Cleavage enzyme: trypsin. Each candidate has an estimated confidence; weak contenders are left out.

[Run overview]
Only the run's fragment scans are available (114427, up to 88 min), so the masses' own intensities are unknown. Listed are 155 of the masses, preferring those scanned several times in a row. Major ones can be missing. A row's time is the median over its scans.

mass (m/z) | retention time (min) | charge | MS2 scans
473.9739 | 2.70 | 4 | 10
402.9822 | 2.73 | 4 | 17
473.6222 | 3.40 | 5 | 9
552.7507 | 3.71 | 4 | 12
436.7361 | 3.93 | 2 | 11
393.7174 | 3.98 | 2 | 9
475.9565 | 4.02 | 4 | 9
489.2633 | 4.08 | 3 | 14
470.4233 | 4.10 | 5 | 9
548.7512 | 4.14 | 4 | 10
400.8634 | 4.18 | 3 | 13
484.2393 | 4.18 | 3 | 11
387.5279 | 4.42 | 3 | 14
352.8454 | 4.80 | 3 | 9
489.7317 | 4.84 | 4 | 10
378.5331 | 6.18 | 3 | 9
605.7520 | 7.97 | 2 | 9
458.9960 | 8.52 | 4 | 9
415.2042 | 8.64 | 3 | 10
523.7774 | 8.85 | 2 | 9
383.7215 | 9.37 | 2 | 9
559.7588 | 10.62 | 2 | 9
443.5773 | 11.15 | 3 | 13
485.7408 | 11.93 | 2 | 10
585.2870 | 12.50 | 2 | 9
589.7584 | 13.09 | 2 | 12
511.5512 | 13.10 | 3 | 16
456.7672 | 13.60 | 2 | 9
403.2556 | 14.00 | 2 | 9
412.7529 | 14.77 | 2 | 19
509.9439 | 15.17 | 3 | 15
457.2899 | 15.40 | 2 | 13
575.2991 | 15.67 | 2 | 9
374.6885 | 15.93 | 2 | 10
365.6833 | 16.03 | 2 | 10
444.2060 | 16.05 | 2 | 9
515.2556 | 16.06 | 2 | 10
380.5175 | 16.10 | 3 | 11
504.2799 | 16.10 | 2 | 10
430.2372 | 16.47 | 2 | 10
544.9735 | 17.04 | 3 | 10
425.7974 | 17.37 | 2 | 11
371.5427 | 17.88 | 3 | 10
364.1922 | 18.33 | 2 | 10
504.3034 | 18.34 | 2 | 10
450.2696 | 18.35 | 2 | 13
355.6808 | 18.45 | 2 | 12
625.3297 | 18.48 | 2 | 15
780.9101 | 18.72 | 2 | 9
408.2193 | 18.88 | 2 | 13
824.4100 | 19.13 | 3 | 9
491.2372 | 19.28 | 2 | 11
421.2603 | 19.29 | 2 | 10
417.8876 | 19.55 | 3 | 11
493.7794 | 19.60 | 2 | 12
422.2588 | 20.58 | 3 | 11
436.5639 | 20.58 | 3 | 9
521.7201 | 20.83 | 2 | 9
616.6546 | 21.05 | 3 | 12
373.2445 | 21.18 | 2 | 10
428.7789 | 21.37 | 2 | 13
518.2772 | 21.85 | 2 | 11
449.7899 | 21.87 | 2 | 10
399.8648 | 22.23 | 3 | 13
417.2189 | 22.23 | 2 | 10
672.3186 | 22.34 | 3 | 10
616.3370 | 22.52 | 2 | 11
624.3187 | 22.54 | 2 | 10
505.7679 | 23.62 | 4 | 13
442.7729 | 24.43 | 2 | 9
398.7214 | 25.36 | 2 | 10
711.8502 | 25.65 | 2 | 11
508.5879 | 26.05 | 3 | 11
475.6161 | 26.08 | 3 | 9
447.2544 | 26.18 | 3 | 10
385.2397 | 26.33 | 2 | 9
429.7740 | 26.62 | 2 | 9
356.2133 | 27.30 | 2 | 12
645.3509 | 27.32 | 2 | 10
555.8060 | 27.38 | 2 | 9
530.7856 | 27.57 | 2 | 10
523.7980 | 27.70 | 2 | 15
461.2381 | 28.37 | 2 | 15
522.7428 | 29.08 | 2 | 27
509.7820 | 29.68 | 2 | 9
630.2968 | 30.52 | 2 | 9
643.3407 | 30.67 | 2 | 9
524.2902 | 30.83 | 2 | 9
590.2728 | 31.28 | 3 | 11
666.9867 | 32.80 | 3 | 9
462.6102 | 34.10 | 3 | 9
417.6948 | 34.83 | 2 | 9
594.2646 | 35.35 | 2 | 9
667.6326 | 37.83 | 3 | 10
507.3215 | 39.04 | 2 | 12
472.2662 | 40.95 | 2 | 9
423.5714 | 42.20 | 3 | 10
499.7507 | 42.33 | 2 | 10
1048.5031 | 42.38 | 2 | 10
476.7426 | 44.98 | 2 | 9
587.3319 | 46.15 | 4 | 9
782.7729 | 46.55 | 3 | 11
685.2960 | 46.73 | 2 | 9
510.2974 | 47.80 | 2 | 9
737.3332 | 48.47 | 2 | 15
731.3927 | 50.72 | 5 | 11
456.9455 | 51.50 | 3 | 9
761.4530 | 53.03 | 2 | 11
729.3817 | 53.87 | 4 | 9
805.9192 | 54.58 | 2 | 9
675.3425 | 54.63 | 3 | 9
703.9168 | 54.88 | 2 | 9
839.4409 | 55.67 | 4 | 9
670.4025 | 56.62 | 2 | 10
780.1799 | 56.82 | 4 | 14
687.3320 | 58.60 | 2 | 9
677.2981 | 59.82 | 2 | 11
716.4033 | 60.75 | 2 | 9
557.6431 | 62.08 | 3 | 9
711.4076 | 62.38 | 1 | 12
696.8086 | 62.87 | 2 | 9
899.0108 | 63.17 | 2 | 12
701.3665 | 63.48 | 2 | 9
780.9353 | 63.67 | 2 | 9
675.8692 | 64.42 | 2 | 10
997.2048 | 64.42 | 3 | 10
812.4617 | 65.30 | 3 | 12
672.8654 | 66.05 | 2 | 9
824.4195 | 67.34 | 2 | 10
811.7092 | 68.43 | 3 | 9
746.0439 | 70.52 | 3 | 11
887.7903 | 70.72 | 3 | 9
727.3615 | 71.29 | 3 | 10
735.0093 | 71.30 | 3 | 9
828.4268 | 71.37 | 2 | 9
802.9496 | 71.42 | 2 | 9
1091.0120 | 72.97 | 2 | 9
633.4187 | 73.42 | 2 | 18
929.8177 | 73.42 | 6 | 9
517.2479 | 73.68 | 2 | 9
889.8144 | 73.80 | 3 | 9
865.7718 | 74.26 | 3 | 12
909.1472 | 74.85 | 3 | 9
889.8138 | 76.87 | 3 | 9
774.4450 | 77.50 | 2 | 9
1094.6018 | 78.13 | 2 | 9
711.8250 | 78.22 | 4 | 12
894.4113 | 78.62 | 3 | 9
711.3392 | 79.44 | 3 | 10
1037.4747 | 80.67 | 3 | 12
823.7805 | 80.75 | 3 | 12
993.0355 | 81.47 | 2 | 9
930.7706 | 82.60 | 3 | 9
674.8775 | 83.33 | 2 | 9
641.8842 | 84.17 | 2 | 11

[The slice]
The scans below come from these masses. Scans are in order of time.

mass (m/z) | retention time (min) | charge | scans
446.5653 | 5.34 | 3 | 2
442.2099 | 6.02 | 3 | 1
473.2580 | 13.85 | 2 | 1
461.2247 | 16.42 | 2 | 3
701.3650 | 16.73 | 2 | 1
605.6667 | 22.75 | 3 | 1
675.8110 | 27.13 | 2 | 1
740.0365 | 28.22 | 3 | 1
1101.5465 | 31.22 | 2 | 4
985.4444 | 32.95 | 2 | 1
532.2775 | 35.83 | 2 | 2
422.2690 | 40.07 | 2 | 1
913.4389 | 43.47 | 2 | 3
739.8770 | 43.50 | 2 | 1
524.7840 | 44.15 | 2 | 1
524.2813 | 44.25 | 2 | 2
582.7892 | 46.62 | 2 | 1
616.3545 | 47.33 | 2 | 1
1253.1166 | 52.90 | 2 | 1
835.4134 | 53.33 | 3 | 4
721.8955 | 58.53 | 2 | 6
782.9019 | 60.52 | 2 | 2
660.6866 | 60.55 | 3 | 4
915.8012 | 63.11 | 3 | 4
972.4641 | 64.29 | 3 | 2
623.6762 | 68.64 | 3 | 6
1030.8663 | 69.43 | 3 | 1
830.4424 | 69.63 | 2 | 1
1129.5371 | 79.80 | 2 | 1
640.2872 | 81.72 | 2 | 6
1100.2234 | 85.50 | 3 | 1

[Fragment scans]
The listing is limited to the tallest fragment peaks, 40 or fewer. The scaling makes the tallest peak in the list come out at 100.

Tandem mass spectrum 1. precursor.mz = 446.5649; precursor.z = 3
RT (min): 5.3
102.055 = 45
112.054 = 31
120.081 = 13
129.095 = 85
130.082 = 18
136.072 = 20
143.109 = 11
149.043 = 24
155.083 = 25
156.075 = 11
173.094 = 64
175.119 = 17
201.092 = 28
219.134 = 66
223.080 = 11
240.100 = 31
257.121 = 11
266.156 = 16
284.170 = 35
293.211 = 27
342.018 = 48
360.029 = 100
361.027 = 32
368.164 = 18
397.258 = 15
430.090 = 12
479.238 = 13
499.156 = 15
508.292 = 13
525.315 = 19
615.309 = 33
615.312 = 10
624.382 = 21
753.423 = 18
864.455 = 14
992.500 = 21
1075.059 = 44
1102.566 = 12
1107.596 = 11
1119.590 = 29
Plausible peptides:
  AEQQQEVQIHK, probability 0.99
Peak assignments:
immonium E	102.055
a2	173.094
y2	284.170
y3	397.258
y4-NH3	508.292
y4	525.315
y5	624.382
y6	753.423
y7-NH3	864.455
y9-H2O	1119.590

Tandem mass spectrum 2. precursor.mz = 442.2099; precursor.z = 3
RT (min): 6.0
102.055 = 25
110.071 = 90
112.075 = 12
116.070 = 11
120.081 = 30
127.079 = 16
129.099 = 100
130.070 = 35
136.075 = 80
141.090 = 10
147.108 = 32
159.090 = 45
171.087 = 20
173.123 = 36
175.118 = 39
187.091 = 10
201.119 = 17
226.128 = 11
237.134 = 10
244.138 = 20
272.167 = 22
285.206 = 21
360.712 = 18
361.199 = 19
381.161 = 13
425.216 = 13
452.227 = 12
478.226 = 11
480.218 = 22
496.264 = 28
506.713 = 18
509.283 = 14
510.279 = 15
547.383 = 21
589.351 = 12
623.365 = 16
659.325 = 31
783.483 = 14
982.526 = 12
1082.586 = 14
Plausible peptides:
  HENVWYSHPR, probability 0.95
Peak assignments:
immonium E	102.055
immonium H	110.071
immonium Y	136.075
immonium W	159.090
y1	175.118
y2	272.167
b4	480.218
y4	496.264
y5	659.325

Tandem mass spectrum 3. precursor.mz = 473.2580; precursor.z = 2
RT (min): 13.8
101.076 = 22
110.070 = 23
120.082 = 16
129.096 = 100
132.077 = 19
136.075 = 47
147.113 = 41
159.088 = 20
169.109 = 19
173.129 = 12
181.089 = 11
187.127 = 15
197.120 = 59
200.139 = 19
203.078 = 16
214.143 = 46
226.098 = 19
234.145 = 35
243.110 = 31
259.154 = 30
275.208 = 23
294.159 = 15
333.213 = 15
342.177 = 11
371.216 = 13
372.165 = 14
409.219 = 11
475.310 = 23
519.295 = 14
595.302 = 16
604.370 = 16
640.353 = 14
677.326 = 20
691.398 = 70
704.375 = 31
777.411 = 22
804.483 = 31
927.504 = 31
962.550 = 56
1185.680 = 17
Plausible peptides:
  QINAWVSK, probability 0.90
Peak assignments:
y1	147.113
y2	234.145
y3	333.213
b4-H2O	409.219
y4	519.295
b5-H2O	595.302
y6	704.375

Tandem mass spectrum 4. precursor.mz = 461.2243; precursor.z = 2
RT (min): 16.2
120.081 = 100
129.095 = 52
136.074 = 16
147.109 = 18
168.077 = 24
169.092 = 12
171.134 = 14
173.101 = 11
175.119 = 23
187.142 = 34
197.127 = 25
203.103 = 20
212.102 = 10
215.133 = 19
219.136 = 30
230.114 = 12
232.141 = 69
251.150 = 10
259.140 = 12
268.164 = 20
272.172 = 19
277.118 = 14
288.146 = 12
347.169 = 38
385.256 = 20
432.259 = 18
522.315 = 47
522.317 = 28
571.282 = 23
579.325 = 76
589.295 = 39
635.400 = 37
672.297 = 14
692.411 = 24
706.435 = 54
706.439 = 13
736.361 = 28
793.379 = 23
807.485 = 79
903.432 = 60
Plausible peptides:
  QGFELN[Deamidated]GR, probability 0.99
Peak assignments:
immonium F	120.081
b2-H2O	168.077
y1	175.119
y2	232.141
y3	347.169
y5-H2O	571.282
y5	589.295
b6-H2O	672.297
y6	736.361
y7	793.379

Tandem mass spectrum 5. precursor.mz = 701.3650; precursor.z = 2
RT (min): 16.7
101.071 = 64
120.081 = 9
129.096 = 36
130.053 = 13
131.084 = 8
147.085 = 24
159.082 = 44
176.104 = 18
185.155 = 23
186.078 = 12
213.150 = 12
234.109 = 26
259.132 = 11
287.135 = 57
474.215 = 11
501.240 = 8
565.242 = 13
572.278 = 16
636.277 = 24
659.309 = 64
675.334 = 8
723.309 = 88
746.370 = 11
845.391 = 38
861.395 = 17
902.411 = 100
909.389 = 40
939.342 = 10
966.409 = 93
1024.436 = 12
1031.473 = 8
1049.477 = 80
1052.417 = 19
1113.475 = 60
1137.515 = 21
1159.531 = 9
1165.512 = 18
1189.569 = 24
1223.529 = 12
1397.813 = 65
Plausible peptides:
  IVTGAVDAGLDENK, probability 0.80
  other, probability 0.20
Peak assignments:
y6	675.334
y7	746.370
y8	861.395
y12	1189.569

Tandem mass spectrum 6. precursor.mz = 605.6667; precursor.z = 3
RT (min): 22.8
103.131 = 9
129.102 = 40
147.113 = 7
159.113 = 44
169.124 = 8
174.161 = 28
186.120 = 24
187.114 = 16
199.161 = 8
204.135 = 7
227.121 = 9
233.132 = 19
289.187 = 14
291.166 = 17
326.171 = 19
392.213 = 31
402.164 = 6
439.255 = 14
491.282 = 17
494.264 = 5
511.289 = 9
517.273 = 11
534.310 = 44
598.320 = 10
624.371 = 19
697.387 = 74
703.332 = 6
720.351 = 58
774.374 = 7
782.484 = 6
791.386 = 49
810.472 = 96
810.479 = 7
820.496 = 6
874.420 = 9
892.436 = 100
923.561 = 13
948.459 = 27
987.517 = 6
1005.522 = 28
Plausible peptides:
  SVGKPEVLITANDVTSGK, probability 0.99
Peak assignments:
y1-H2O	129.102
y1	147.113
a2	159.113
y2	204.135
y3	291.166
internal PEV	326.171
y4	392.213
internal TAND	402.164
internal PEVL	439.255
y5	491.282
y10-H2O++	494.264
b6	598.320
b7	697.387
y7	720.351
y8	791.386
b8	810.472
y9-H2O	874.420
y9	892.436
b9	923.561
y10-H2O	987.517
y10	1005.522

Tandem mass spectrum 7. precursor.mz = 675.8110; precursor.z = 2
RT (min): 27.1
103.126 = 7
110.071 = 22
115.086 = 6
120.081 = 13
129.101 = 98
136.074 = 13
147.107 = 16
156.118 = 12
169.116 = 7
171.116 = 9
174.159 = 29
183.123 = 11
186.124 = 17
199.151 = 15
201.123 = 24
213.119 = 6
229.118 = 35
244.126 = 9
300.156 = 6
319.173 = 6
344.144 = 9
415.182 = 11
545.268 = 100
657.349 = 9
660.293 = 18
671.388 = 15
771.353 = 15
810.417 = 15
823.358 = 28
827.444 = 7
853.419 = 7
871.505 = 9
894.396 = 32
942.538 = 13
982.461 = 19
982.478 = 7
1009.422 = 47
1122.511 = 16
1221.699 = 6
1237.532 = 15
Plausible peptides:
  IDIDAYDPESGR, probability 0.99
Peak assignments:
immonium Y	136.074
a2	201.123
b2	229.118
internal IDA	300.156
y3	319.173
internal DID	344.144
internal DIDA	415.182
y5	545.268
y6	660.293
y7	823.358
y8	894.396
y9	1009.422
y10	1122.511
y11	1237.532

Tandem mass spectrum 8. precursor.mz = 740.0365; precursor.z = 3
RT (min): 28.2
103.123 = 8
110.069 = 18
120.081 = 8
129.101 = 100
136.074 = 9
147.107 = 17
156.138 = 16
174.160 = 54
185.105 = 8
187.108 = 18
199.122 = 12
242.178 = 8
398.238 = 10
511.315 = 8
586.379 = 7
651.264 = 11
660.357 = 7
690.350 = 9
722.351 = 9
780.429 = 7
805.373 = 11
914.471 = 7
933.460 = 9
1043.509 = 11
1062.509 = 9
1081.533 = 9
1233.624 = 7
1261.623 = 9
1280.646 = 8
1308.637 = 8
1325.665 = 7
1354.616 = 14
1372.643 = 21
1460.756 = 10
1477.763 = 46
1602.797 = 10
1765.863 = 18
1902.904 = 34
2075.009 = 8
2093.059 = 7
Plausible peptides:
  TTLHYALNELEKDSEQQAK, probability 0.99
Peak assignments:
immonium H	110.069
y1-H2O	129.101
immonium Y	136.074
y6	690.350
y7	805.373
b8	914.471
y8	933.460
b9	1043.509
y9	1062.509
y14	1602.797
y15	1765.863
y16	1902.904

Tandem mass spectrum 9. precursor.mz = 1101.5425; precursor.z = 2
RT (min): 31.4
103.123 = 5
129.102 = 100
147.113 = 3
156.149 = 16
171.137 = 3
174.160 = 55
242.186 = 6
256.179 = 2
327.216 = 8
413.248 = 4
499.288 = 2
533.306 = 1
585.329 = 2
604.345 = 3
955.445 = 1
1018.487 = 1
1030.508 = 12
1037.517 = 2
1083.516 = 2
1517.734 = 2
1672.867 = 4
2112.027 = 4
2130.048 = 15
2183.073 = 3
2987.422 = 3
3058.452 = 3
Plausible peptides: unidentified

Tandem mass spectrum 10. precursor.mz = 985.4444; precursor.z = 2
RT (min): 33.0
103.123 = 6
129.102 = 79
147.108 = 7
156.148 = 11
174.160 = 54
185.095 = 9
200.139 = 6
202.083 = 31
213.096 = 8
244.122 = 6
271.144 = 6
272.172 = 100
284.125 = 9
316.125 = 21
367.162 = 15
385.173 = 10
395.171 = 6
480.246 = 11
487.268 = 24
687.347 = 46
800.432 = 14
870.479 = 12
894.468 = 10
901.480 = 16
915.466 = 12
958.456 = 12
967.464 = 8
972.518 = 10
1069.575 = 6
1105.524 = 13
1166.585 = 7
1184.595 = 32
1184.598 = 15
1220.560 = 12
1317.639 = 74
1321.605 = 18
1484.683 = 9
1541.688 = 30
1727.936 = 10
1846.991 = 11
Plausible peptides:
  SNNIGYTDFSNEQLDPR, probability 0.99
Peak assignments:
b2	202.083
y2	272.172
b3	316.125
y8	958.456
y9	1105.524
y10	1220.560
y11	1321.605
y12	1484.683
y13	1541.688

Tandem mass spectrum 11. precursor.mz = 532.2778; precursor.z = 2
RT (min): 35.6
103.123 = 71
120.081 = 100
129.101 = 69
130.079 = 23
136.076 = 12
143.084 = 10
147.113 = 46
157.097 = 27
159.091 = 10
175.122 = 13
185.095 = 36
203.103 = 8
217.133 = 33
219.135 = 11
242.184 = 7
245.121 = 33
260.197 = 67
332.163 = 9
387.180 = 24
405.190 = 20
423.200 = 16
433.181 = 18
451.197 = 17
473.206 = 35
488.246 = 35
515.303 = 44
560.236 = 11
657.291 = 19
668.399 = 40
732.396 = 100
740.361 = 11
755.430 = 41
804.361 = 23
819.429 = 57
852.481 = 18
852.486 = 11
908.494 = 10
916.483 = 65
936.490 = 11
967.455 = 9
Plausible peptides:
  FPSPM[Oxidation]LDIK, probability 0.99
Peak assignments:
immonium F	120.081
y1-H2O	129.101
y1	147.113
a2	217.133
y2-H2O	242.184
y2	260.197
b3	332.163
internal PM[Oxidation]LD	473.206
internal PSPM[Oxidation]LD	657.291
y6-CH4SO	668.399
y6	732.396
b7-CH4SO	740.361
y7-CH4SO	755.430
b7	804.361
y7	819.429
y8-CH4SO	852.481
y8	916.483

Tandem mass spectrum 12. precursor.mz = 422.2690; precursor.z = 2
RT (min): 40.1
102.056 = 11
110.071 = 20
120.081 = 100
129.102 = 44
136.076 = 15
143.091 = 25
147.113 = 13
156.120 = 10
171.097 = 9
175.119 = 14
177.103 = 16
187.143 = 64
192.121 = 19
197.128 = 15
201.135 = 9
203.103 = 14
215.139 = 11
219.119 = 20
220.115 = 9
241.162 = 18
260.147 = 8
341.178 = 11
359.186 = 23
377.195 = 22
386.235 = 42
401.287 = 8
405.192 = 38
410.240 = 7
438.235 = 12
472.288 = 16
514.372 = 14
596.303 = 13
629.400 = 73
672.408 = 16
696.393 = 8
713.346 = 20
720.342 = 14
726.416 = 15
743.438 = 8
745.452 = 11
Plausible peptides:
  TLDIILR, probability 0.65
  other, probability 0.35
Peak assignments:
y1	175.119
a2	187.143
b2-H2O	197.128
b2	215.139
y3	401.287
y4	514.372
y5	629.400

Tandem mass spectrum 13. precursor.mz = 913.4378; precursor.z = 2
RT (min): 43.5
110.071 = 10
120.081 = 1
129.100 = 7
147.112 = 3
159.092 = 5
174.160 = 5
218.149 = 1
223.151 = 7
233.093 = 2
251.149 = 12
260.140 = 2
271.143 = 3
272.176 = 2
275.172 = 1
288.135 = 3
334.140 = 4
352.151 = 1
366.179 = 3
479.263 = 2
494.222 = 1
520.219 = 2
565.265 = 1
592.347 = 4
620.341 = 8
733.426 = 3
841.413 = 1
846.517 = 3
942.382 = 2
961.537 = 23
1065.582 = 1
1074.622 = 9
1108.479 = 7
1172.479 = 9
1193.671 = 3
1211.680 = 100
Plausible peptides: none found

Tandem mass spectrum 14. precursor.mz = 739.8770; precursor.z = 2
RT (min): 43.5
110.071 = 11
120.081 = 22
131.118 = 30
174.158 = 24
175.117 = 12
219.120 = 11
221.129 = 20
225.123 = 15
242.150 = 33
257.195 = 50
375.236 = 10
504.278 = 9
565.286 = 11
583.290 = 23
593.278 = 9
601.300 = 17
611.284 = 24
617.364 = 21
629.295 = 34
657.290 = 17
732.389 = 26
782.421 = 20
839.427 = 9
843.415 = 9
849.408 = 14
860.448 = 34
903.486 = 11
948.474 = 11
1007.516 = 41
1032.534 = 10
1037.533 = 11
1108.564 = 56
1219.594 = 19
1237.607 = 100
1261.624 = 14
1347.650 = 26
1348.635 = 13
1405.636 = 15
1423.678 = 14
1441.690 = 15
Plausible peptides:
  LQETFQDLESLR, probability 0.99
Peak assignments:
immonium F	120.081
y1	175.117
b2-NH3	225.123
b2	242.150
y3	375.236
y4	504.278
b5-H2O	601.300
y5	617.364
y6	732.389
y7-NH3	843.415
y7	860.448
y8	1007.516
y9	1108.564
y10-H2O	1219.594
y10	1237.607
y11-H2O	1347.650
y11-NH3	1348.635

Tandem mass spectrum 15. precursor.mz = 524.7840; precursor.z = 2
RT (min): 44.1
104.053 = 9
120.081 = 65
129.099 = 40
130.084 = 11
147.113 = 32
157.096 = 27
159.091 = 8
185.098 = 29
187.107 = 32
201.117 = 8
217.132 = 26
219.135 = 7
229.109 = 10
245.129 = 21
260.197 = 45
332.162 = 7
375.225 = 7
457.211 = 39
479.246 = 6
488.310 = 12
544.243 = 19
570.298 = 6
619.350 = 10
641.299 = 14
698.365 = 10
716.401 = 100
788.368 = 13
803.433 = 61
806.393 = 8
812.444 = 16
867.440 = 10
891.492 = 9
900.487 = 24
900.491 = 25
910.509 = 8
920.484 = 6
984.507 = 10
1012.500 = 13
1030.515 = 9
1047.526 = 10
Plausible peptides:
  FPSPMLDIK with an M+1 precursor, probability 0.99
Peak assignments:
immonium M	104.053
immonium F	120.081
y1-NH3	130.084
y1	147.113
a2	217.132
b2	245.129
y2	260.197
b3	332.162
y3	375.225
internal PMLD	457.211
y4	488.310
internal PMLDI	570.298
y5	619.350
internal PSPMLD	641.299
y6	716.401
b7	788.368
y7	803.433
y8	900.487

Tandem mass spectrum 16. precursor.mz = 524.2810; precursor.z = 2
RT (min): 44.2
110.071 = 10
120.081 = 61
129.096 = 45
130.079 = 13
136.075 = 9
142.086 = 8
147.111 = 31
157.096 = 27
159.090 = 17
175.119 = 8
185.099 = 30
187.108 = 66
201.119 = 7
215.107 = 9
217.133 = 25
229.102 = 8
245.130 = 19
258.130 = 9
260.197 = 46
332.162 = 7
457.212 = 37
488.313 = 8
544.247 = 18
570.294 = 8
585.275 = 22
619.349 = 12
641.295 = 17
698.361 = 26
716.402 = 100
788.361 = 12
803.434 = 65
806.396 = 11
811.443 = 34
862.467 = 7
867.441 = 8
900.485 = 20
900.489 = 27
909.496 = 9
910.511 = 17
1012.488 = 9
Relative to scan 11, the neutral mass is about 15.99 Da lighter. Shared peaks include that scan's b3, y1 and y2. Moved by the same mass: that scan's b7 to 788.361, y6 to 716.402, y7 to 803.434, y8 to 900.485.
Plausible peptides:
  FPSPMLDIK, probability 0.99
Peak assignments:
immonium F	120.081
y1	147.111
a2	217.133
internal PM	229.102
b2	245.130
y2	260.197
b3	332.162
internal PMLD	457.212
y4	488.313
internal PMLDI	570.294
y5	619.349
internal PSPMLD	641.295
y6	716.402
b7	788.361
y7	803.434
y8	900.485
Another precursor seems to contribute: DVGAEWVILGHSER (3+), giving y1 175.119, y5 585.275, y6 698.361, y7 811.443, y8 910.511

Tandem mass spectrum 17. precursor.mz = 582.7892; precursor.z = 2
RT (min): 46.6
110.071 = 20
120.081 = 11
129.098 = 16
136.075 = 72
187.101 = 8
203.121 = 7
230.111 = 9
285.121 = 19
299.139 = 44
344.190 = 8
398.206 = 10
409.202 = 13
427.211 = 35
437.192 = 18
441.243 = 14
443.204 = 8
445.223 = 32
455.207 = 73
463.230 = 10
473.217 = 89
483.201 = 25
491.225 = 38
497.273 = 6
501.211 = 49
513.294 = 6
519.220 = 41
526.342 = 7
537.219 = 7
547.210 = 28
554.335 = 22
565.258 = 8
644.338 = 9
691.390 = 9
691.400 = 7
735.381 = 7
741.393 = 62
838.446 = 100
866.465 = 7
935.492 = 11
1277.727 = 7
Plausible peptides:
  YYPPFVLHE, probability 0.99
Peak assignments:
immonium H	110.071
immonium F	120.081
immonium Y	136.075
y2	285.121
a2	299.139
y3	398.206
y4	497.273
internal PPFVL	554.335
y5	644.338
internal PPFVLH	691.390
y6	741.393
y7	838.446

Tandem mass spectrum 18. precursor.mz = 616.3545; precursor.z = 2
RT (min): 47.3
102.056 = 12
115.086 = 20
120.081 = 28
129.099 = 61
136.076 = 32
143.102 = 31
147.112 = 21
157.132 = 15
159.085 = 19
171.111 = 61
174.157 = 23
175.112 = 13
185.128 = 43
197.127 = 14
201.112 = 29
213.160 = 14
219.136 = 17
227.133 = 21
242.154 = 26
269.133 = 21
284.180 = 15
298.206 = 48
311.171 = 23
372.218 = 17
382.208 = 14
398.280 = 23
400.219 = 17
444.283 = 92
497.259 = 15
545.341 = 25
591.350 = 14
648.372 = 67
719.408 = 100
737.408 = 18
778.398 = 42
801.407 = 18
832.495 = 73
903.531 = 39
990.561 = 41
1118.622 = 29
Plausible peptides:
  LGASALAGFPSLK, probability 0.99
Peak assignments:
immonium F	120.081
y1	147.112
internal AL-CO	157.132
b2	171.111
internal AL	185.128
b4-H2O	311.171
b5-H2O	382.208
b5	400.219
y4	444.283
y5	591.350
y6	648.372
y7	719.408
y8	832.495
y9	903.531
y10	990.561
y12	1118.622

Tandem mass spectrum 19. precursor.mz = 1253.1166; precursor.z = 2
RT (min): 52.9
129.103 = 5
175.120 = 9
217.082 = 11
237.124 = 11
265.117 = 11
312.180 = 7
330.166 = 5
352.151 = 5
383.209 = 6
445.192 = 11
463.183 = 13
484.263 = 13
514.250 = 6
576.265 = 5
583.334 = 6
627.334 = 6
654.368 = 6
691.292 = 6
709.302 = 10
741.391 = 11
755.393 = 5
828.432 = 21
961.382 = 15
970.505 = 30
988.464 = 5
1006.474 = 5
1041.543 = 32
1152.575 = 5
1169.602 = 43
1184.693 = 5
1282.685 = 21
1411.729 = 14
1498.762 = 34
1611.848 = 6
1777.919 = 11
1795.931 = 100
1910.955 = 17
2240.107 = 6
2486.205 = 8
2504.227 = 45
Plausible peptides:
  TYSELDPSLSEIQAAASSAVTAHR with an M+1 precursor, probability 0.99
Peak assignments:
y1	175.120
internal SE	217.082
a2	237.124
b2	265.117
y2	312.180
internal SEL	330.166
b3	352.151
internal SELD	445.192
b4-H2O	463.183
y4	484.263
internal PSLSE	514.250
b5-H2O	576.265
y5	583.334
internal PSLSEI	627.334
y6	654.368
b6-H2O	691.292
b6	709.302
y8	828.432
y10	970.505
b9-H2O	988.464
b9	1006.474
y11	1041.543
y12-NH3	1152.575
y12	1169.602
y13	1282.685
y14	1411.729
y15	1498.762
y16	1611.848
y18-H2O	1777.919
y18	1795.931
y19	1910.955
y22	2240.107
parent	2504.227

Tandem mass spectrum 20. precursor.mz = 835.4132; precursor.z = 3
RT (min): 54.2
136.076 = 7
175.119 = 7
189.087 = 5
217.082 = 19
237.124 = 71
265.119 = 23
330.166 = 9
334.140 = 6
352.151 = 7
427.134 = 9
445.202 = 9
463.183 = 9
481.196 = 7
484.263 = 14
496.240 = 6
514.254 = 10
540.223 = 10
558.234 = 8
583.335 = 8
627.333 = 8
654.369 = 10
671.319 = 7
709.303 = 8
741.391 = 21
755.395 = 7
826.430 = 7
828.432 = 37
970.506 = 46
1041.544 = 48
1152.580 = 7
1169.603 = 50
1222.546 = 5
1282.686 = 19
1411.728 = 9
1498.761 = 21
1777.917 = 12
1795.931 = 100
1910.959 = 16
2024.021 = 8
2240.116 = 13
Plausible peptides:
  TYSELDPSLSEIQAAASSAVTAHR, probability 0.99
Peak assignments:
immonium Y	136.076
y1	175.119
internal SE-CO	189.087
internal SE	217.082
a2	237.124
b2	265.119
internal SEL	330.166
b3-H2O	334.140
b3	352.151
b4-H2O	463.183
b4	481.196
y4	484.263
internal PSLSE	514.254
y5	583.335
internal PSLSEI	627.333
y6	654.369
b6	709.303
y8	828.432
y10	970.506
y11	1041.544
y12-NH3	1152.580
y12	1169.603
b11	1222.546
y13	1282.686
y14	1411.728
y15	1498.761
y18-H2O	1777.917
y18	1795.931
y19	1910.959
y22	2240.116

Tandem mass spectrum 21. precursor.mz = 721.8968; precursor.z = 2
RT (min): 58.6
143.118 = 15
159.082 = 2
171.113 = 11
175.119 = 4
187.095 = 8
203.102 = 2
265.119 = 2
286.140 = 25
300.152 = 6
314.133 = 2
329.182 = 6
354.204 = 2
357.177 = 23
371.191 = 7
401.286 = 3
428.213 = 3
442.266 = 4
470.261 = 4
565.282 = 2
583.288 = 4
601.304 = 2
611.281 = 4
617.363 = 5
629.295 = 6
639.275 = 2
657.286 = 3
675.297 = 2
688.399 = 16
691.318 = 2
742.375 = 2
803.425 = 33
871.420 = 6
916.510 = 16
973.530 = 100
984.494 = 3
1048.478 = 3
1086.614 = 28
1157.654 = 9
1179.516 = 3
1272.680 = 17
Plausible peptides:
  AVDALGLDASELLR, probability 0.99
Peak assignments:
a2	143.118
b2	171.113
y1	175.119
b3	286.140
a4	329.182
b4	357.177
y3	401.286
a5	442.266
b5	470.261
y5	617.363
y6	688.399
y7	803.425
y8	916.510
y9	973.530
y10	1086.614
y11	1157.654
y12	1272.680

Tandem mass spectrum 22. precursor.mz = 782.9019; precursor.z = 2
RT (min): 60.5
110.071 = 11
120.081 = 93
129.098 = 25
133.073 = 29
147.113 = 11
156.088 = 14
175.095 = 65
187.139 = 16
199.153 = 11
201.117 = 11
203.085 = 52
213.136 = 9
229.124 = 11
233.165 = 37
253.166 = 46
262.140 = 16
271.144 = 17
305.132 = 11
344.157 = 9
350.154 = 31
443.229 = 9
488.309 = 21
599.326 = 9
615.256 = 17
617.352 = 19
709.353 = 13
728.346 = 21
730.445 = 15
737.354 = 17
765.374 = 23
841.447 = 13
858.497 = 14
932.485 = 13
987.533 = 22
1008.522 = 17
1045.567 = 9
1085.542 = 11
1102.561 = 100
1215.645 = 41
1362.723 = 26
Plausible peptides:
  AMFIDEQLELLDK, probability 0.99
Peak assignments:
immonium F	120.081
y1	147.113
b2	203.085
y2	262.140
b3	350.154
y4	488.309
y10-H2O++	599.326
y5	617.352
y6	730.445
y7	858.497
y8	987.533
y9-NH3	1085.542
y9	1102.561
y10	1215.645
y11	1362.723

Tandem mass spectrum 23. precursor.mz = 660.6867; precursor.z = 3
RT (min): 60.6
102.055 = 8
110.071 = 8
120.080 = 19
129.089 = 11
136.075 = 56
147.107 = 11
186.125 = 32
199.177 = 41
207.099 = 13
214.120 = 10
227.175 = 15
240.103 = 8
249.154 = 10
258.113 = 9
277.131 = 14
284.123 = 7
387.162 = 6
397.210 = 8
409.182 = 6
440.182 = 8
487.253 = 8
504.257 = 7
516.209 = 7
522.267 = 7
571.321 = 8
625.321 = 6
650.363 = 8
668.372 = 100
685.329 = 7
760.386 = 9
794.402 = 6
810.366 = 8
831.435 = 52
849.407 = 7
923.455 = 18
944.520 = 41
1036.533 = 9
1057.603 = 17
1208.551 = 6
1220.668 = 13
Plausible peptides:
  LLEQFEYILYPSHSIK, probability 0.90
Peak assignments:
immonium E	102.055
immonium H	110.071
immonium F	120.080
immonium Y	136.075
b2	227.175
internal PSHS	409.182
internal FEY	440.182
internal PSHSI	522.267
y5	571.321
y6-H2O	650.363
y6	668.372
b6	760.386
y7	831.435
b7	923.455
y8	944.520
b8	1036.533
y9	1057.603
y10	1220.668

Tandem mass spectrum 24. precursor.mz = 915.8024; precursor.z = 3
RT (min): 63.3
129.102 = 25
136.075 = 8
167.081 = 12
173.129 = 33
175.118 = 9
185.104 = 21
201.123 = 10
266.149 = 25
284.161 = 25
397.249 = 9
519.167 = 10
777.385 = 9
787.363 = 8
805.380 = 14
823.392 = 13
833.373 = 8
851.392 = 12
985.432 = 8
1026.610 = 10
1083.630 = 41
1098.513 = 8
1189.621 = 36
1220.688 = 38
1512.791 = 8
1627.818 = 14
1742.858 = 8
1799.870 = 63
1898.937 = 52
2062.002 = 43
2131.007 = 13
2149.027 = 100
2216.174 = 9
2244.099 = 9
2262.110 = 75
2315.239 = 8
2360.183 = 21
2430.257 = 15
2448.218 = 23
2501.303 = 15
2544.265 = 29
Plausible peptides:
  SIPSVLSYVGDDEYHGGQALQQLIR, probability 0.98
Peak assignments:
immonium Y	136.075
a2	173.129
y1	175.118
b2	201.123
internal PSV-H2O	266.149
internal PSV	284.161
b16-H2O++	851.392
y9	1026.610
y10	1083.630
y11	1220.688
y13	1512.791
y14	1627.818
y15	1742.858
y16	1799.870
y17	1898.937
y18	2062.002
y19-H2O	2131.007
y19	2149.027
y20-H2O	2244.099
y20	2262.110
y22	2448.218

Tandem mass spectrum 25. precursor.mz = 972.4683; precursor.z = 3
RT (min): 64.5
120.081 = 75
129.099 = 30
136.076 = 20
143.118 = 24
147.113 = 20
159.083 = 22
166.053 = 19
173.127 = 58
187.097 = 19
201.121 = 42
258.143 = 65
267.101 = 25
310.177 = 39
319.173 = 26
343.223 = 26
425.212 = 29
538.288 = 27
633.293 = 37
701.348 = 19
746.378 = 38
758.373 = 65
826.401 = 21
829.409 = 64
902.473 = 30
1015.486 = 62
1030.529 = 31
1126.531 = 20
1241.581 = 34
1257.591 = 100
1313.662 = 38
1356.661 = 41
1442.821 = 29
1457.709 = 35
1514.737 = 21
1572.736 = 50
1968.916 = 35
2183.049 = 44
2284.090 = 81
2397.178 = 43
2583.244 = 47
Plausible peptides:
  NAFGELTTLSETHGGSPWGAGVIAGADGSR, probability 0.99
Peak assignments:
immonium F	120.081
y3	319.173
y7	633.293
y8	746.378
y18++	826.401
y10	902.473
y12	1030.529
y14	1313.662
y28-H2O++	1356.661
y16	1457.709
y17	1514.737
y21	1968.916
y23	2183.049
y24	2284.090
y25	2397.178
y27	2583.244
Another precursor seems to contribute: SLGIDTVNQWAGYLDYK (2+), giving y1 147.113, b3 258.143, y2 310.177, y4 538.288, y5 701.348, y6 758.373, y7 829.409, y8 1015.486, y10 1257.591, y13 1572.736

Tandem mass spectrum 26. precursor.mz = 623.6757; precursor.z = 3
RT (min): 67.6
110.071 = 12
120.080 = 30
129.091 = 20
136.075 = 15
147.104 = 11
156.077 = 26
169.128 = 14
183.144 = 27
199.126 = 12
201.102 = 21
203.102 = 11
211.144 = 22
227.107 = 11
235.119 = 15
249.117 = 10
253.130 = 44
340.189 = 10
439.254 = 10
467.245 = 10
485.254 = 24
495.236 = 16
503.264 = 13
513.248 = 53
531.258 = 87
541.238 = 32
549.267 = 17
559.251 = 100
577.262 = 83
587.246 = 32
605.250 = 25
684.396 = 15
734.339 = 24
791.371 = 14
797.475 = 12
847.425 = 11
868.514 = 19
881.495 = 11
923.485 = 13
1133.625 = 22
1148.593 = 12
Plausible peptides:
  KIDIDVLAPLSSFAATAH, probability 0.85
  other, probability 0.15
Peak assignments:
immonium H	110.071
immonium F	120.080
y1	156.077
b3-NH3	340.189
b6	684.396
y8	791.371
b7	797.475
b8	868.514

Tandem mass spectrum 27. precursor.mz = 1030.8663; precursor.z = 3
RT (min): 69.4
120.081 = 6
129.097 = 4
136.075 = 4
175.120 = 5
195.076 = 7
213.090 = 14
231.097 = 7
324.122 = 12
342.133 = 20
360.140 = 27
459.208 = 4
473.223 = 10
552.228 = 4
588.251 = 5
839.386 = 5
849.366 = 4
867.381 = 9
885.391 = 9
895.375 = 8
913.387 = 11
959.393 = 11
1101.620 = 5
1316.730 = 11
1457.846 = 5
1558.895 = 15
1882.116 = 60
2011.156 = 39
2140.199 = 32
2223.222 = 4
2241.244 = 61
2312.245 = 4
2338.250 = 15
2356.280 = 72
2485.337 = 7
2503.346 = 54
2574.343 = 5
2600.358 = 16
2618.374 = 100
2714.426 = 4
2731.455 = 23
Plausible peptides:
  [Acetyl]-STEIDFDTEEPLITTVRPLTNSTITVR, probability 0.99
Peak assignments:
immonium F	120.081
y1	175.120
b2-H2O	213.090
b2	231.097
b3-H2O	342.133
b3	360.140
internal TEID	459.208
b4	473.223
b5	588.251
y10	1101.620
y13	1457.846
y14	1558.895
y17	1882.116
y18	2011.156
y19	2140.199
y20-H2O	2223.222
y20	2241.244
y21-H2O	2338.250
y21	2356.280
y22-H2O	2485.337
y22	2503.346
y23-H2O	2600.358
y23	2618.374
y24-NH3	2714.426
y24	2731.455

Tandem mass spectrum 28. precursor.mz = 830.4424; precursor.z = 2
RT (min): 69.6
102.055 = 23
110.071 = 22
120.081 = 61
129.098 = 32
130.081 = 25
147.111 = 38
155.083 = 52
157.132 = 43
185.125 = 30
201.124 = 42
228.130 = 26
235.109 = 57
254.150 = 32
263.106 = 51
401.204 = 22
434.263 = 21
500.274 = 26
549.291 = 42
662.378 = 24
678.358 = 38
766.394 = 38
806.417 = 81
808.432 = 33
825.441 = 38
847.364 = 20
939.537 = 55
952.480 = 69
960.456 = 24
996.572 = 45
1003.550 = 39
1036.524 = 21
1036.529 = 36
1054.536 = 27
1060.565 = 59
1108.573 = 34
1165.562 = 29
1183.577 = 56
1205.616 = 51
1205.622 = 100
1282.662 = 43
Plausible peptides:
  GIGGSDLGPVM[Oxidation]VTEALK, probability 0.60
  other, probability 0.40
Peak assignments:
immonium E	102.055
y1	147.111
b3	228.130
y10-CH4SO	996.572
y9	1003.550
y10	1060.565

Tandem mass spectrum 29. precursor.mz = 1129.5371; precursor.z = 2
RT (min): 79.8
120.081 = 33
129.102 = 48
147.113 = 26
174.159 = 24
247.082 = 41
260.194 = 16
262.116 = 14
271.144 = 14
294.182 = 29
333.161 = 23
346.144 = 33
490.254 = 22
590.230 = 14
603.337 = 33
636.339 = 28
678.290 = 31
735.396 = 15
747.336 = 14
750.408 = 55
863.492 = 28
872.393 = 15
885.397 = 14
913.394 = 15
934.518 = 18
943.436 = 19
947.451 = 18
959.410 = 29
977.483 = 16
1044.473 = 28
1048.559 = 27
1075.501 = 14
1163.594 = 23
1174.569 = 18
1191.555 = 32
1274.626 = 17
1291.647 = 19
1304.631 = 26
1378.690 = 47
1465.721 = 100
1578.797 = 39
Plausible peptides:
  MDVFNALSSQDNALFLDDLK with an M+2 precursor, probability 0.75
  MDVFN[Deamidated]ALSSQDNALFLDDLK with an M+1 precursor, probability 0.15
The 1 Da shift has two readings: isotope or deamidation.
Peak assignments for the leading candidate:
immonium F	120.081
y1-H2O	129.102
y1	147.113
y2	260.194
internal FN	262.116
b3	346.144
y4	490.254
b5-NH3	590.230
y5	603.337
b6	678.290
y6	750.408
y7	863.492
y8	934.518
y17-NH3++	947.451
y9	1048.559
b10-H2O	1075.501
y10	1163.594
y11-NH3	1274.626
y11	1291.647
y12	1378.690
y13	1465.721
y14	1578.797

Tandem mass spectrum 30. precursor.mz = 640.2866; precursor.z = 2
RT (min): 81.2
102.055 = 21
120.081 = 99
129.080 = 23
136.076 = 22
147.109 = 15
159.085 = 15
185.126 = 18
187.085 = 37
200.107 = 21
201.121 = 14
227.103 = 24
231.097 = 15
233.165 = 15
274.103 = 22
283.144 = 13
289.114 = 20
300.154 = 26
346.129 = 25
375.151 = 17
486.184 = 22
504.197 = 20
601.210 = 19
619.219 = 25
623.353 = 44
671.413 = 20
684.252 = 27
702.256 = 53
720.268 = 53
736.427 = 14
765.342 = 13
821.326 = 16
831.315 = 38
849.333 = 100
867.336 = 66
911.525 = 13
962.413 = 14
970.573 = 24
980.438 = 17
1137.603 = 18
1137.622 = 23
Plausible peptides: unassigned

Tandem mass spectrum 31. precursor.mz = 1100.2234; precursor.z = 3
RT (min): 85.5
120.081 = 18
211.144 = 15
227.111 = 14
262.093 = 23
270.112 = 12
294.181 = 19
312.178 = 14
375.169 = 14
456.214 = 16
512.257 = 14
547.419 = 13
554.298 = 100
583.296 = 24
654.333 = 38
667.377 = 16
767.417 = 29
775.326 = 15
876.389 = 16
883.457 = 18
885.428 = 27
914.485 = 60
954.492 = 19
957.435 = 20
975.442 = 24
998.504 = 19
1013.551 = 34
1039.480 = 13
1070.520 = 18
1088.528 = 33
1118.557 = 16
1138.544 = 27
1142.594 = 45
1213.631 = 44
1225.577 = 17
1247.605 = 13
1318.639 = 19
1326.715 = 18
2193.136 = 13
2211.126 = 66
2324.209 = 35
Plausible peptides:
  FGDPETQTVLPLLTEDTDLAEVFLAAAEHR, probability 0.90
Peak assignments:
immonium F	120.081
internal LP	211.144
y2	312.178
y4	512.257
y5	583.296
y6	654.333
y7	767.417
b7	775.326
y16-NH3++	885.428
y8	914.485
b9-H2O	957.435
b9	975.442
y9	1013.551
b10-H2O	1070.520
b10	1088.528
y10	1142.594
y11	1213.631
y12	1326.715
y20-H2O	2193.136
y20	2211.126
y21	2324.209

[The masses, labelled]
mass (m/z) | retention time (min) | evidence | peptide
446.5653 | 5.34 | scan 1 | AEQQQEVQIHK
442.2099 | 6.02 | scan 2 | HENVWYSHPR
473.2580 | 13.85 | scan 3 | QINAWVSK
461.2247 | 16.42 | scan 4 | QGFELN[Deamidated]GR
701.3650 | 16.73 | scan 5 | IVTGAVDAGLDENK (uncertain)
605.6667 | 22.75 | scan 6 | SVGKPEVLITANDVTSGK
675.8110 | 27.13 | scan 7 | IDIDAYDPESGR
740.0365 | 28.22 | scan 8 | TTLHYALNELEKDSEQQAK
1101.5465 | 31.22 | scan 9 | not assigned
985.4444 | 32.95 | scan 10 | SNNIGYTDFSNEQLDPR
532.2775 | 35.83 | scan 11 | FPSPM[Oxidation]LDIK
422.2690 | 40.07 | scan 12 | TLDIILR (uncertain)
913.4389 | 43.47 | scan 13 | not assigned
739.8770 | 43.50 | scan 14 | LQETFQDLESLR
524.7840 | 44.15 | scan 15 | FPSPMLDIK with an M+1 precursor
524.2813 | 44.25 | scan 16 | FPSPMLDIK
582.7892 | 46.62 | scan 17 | YYPPFVLHE
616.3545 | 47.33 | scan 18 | LGASALAGFPSLK
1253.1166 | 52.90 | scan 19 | TYSELDPSLSEIQAAASSAVTAHR with an M+1 precursor
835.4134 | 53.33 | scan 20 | TYSELDPSLSEIQAAASSAVTAHR
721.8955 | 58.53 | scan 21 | AVDALGLDASELLR
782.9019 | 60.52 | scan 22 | AMFIDEQLELLDK
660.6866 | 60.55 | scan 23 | LLEQFEYILYPSHSIK
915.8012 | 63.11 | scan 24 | SIPSVLSYVGDDEYHGGQALQQLIR
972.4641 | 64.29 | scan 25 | NAFGELTTLSETHGGSPWGAGVIAGADGSR
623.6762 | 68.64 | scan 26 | KIDIDVLAPLSSFAATAH
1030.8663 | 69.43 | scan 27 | [Acetyl]-STEIDFDTEEPLITTVRPLTNSTITVR
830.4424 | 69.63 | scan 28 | GIGGSDLGPVM[Oxidation]VTEALK (uncertain)
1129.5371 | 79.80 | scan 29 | MDVFNALSSQDNALFLDDLK with an M+2 precursor (uncertain)
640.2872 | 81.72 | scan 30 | not assigned
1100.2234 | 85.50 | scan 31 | FGDPETQTVLPLLTEDTDLAEVFLAAAEHR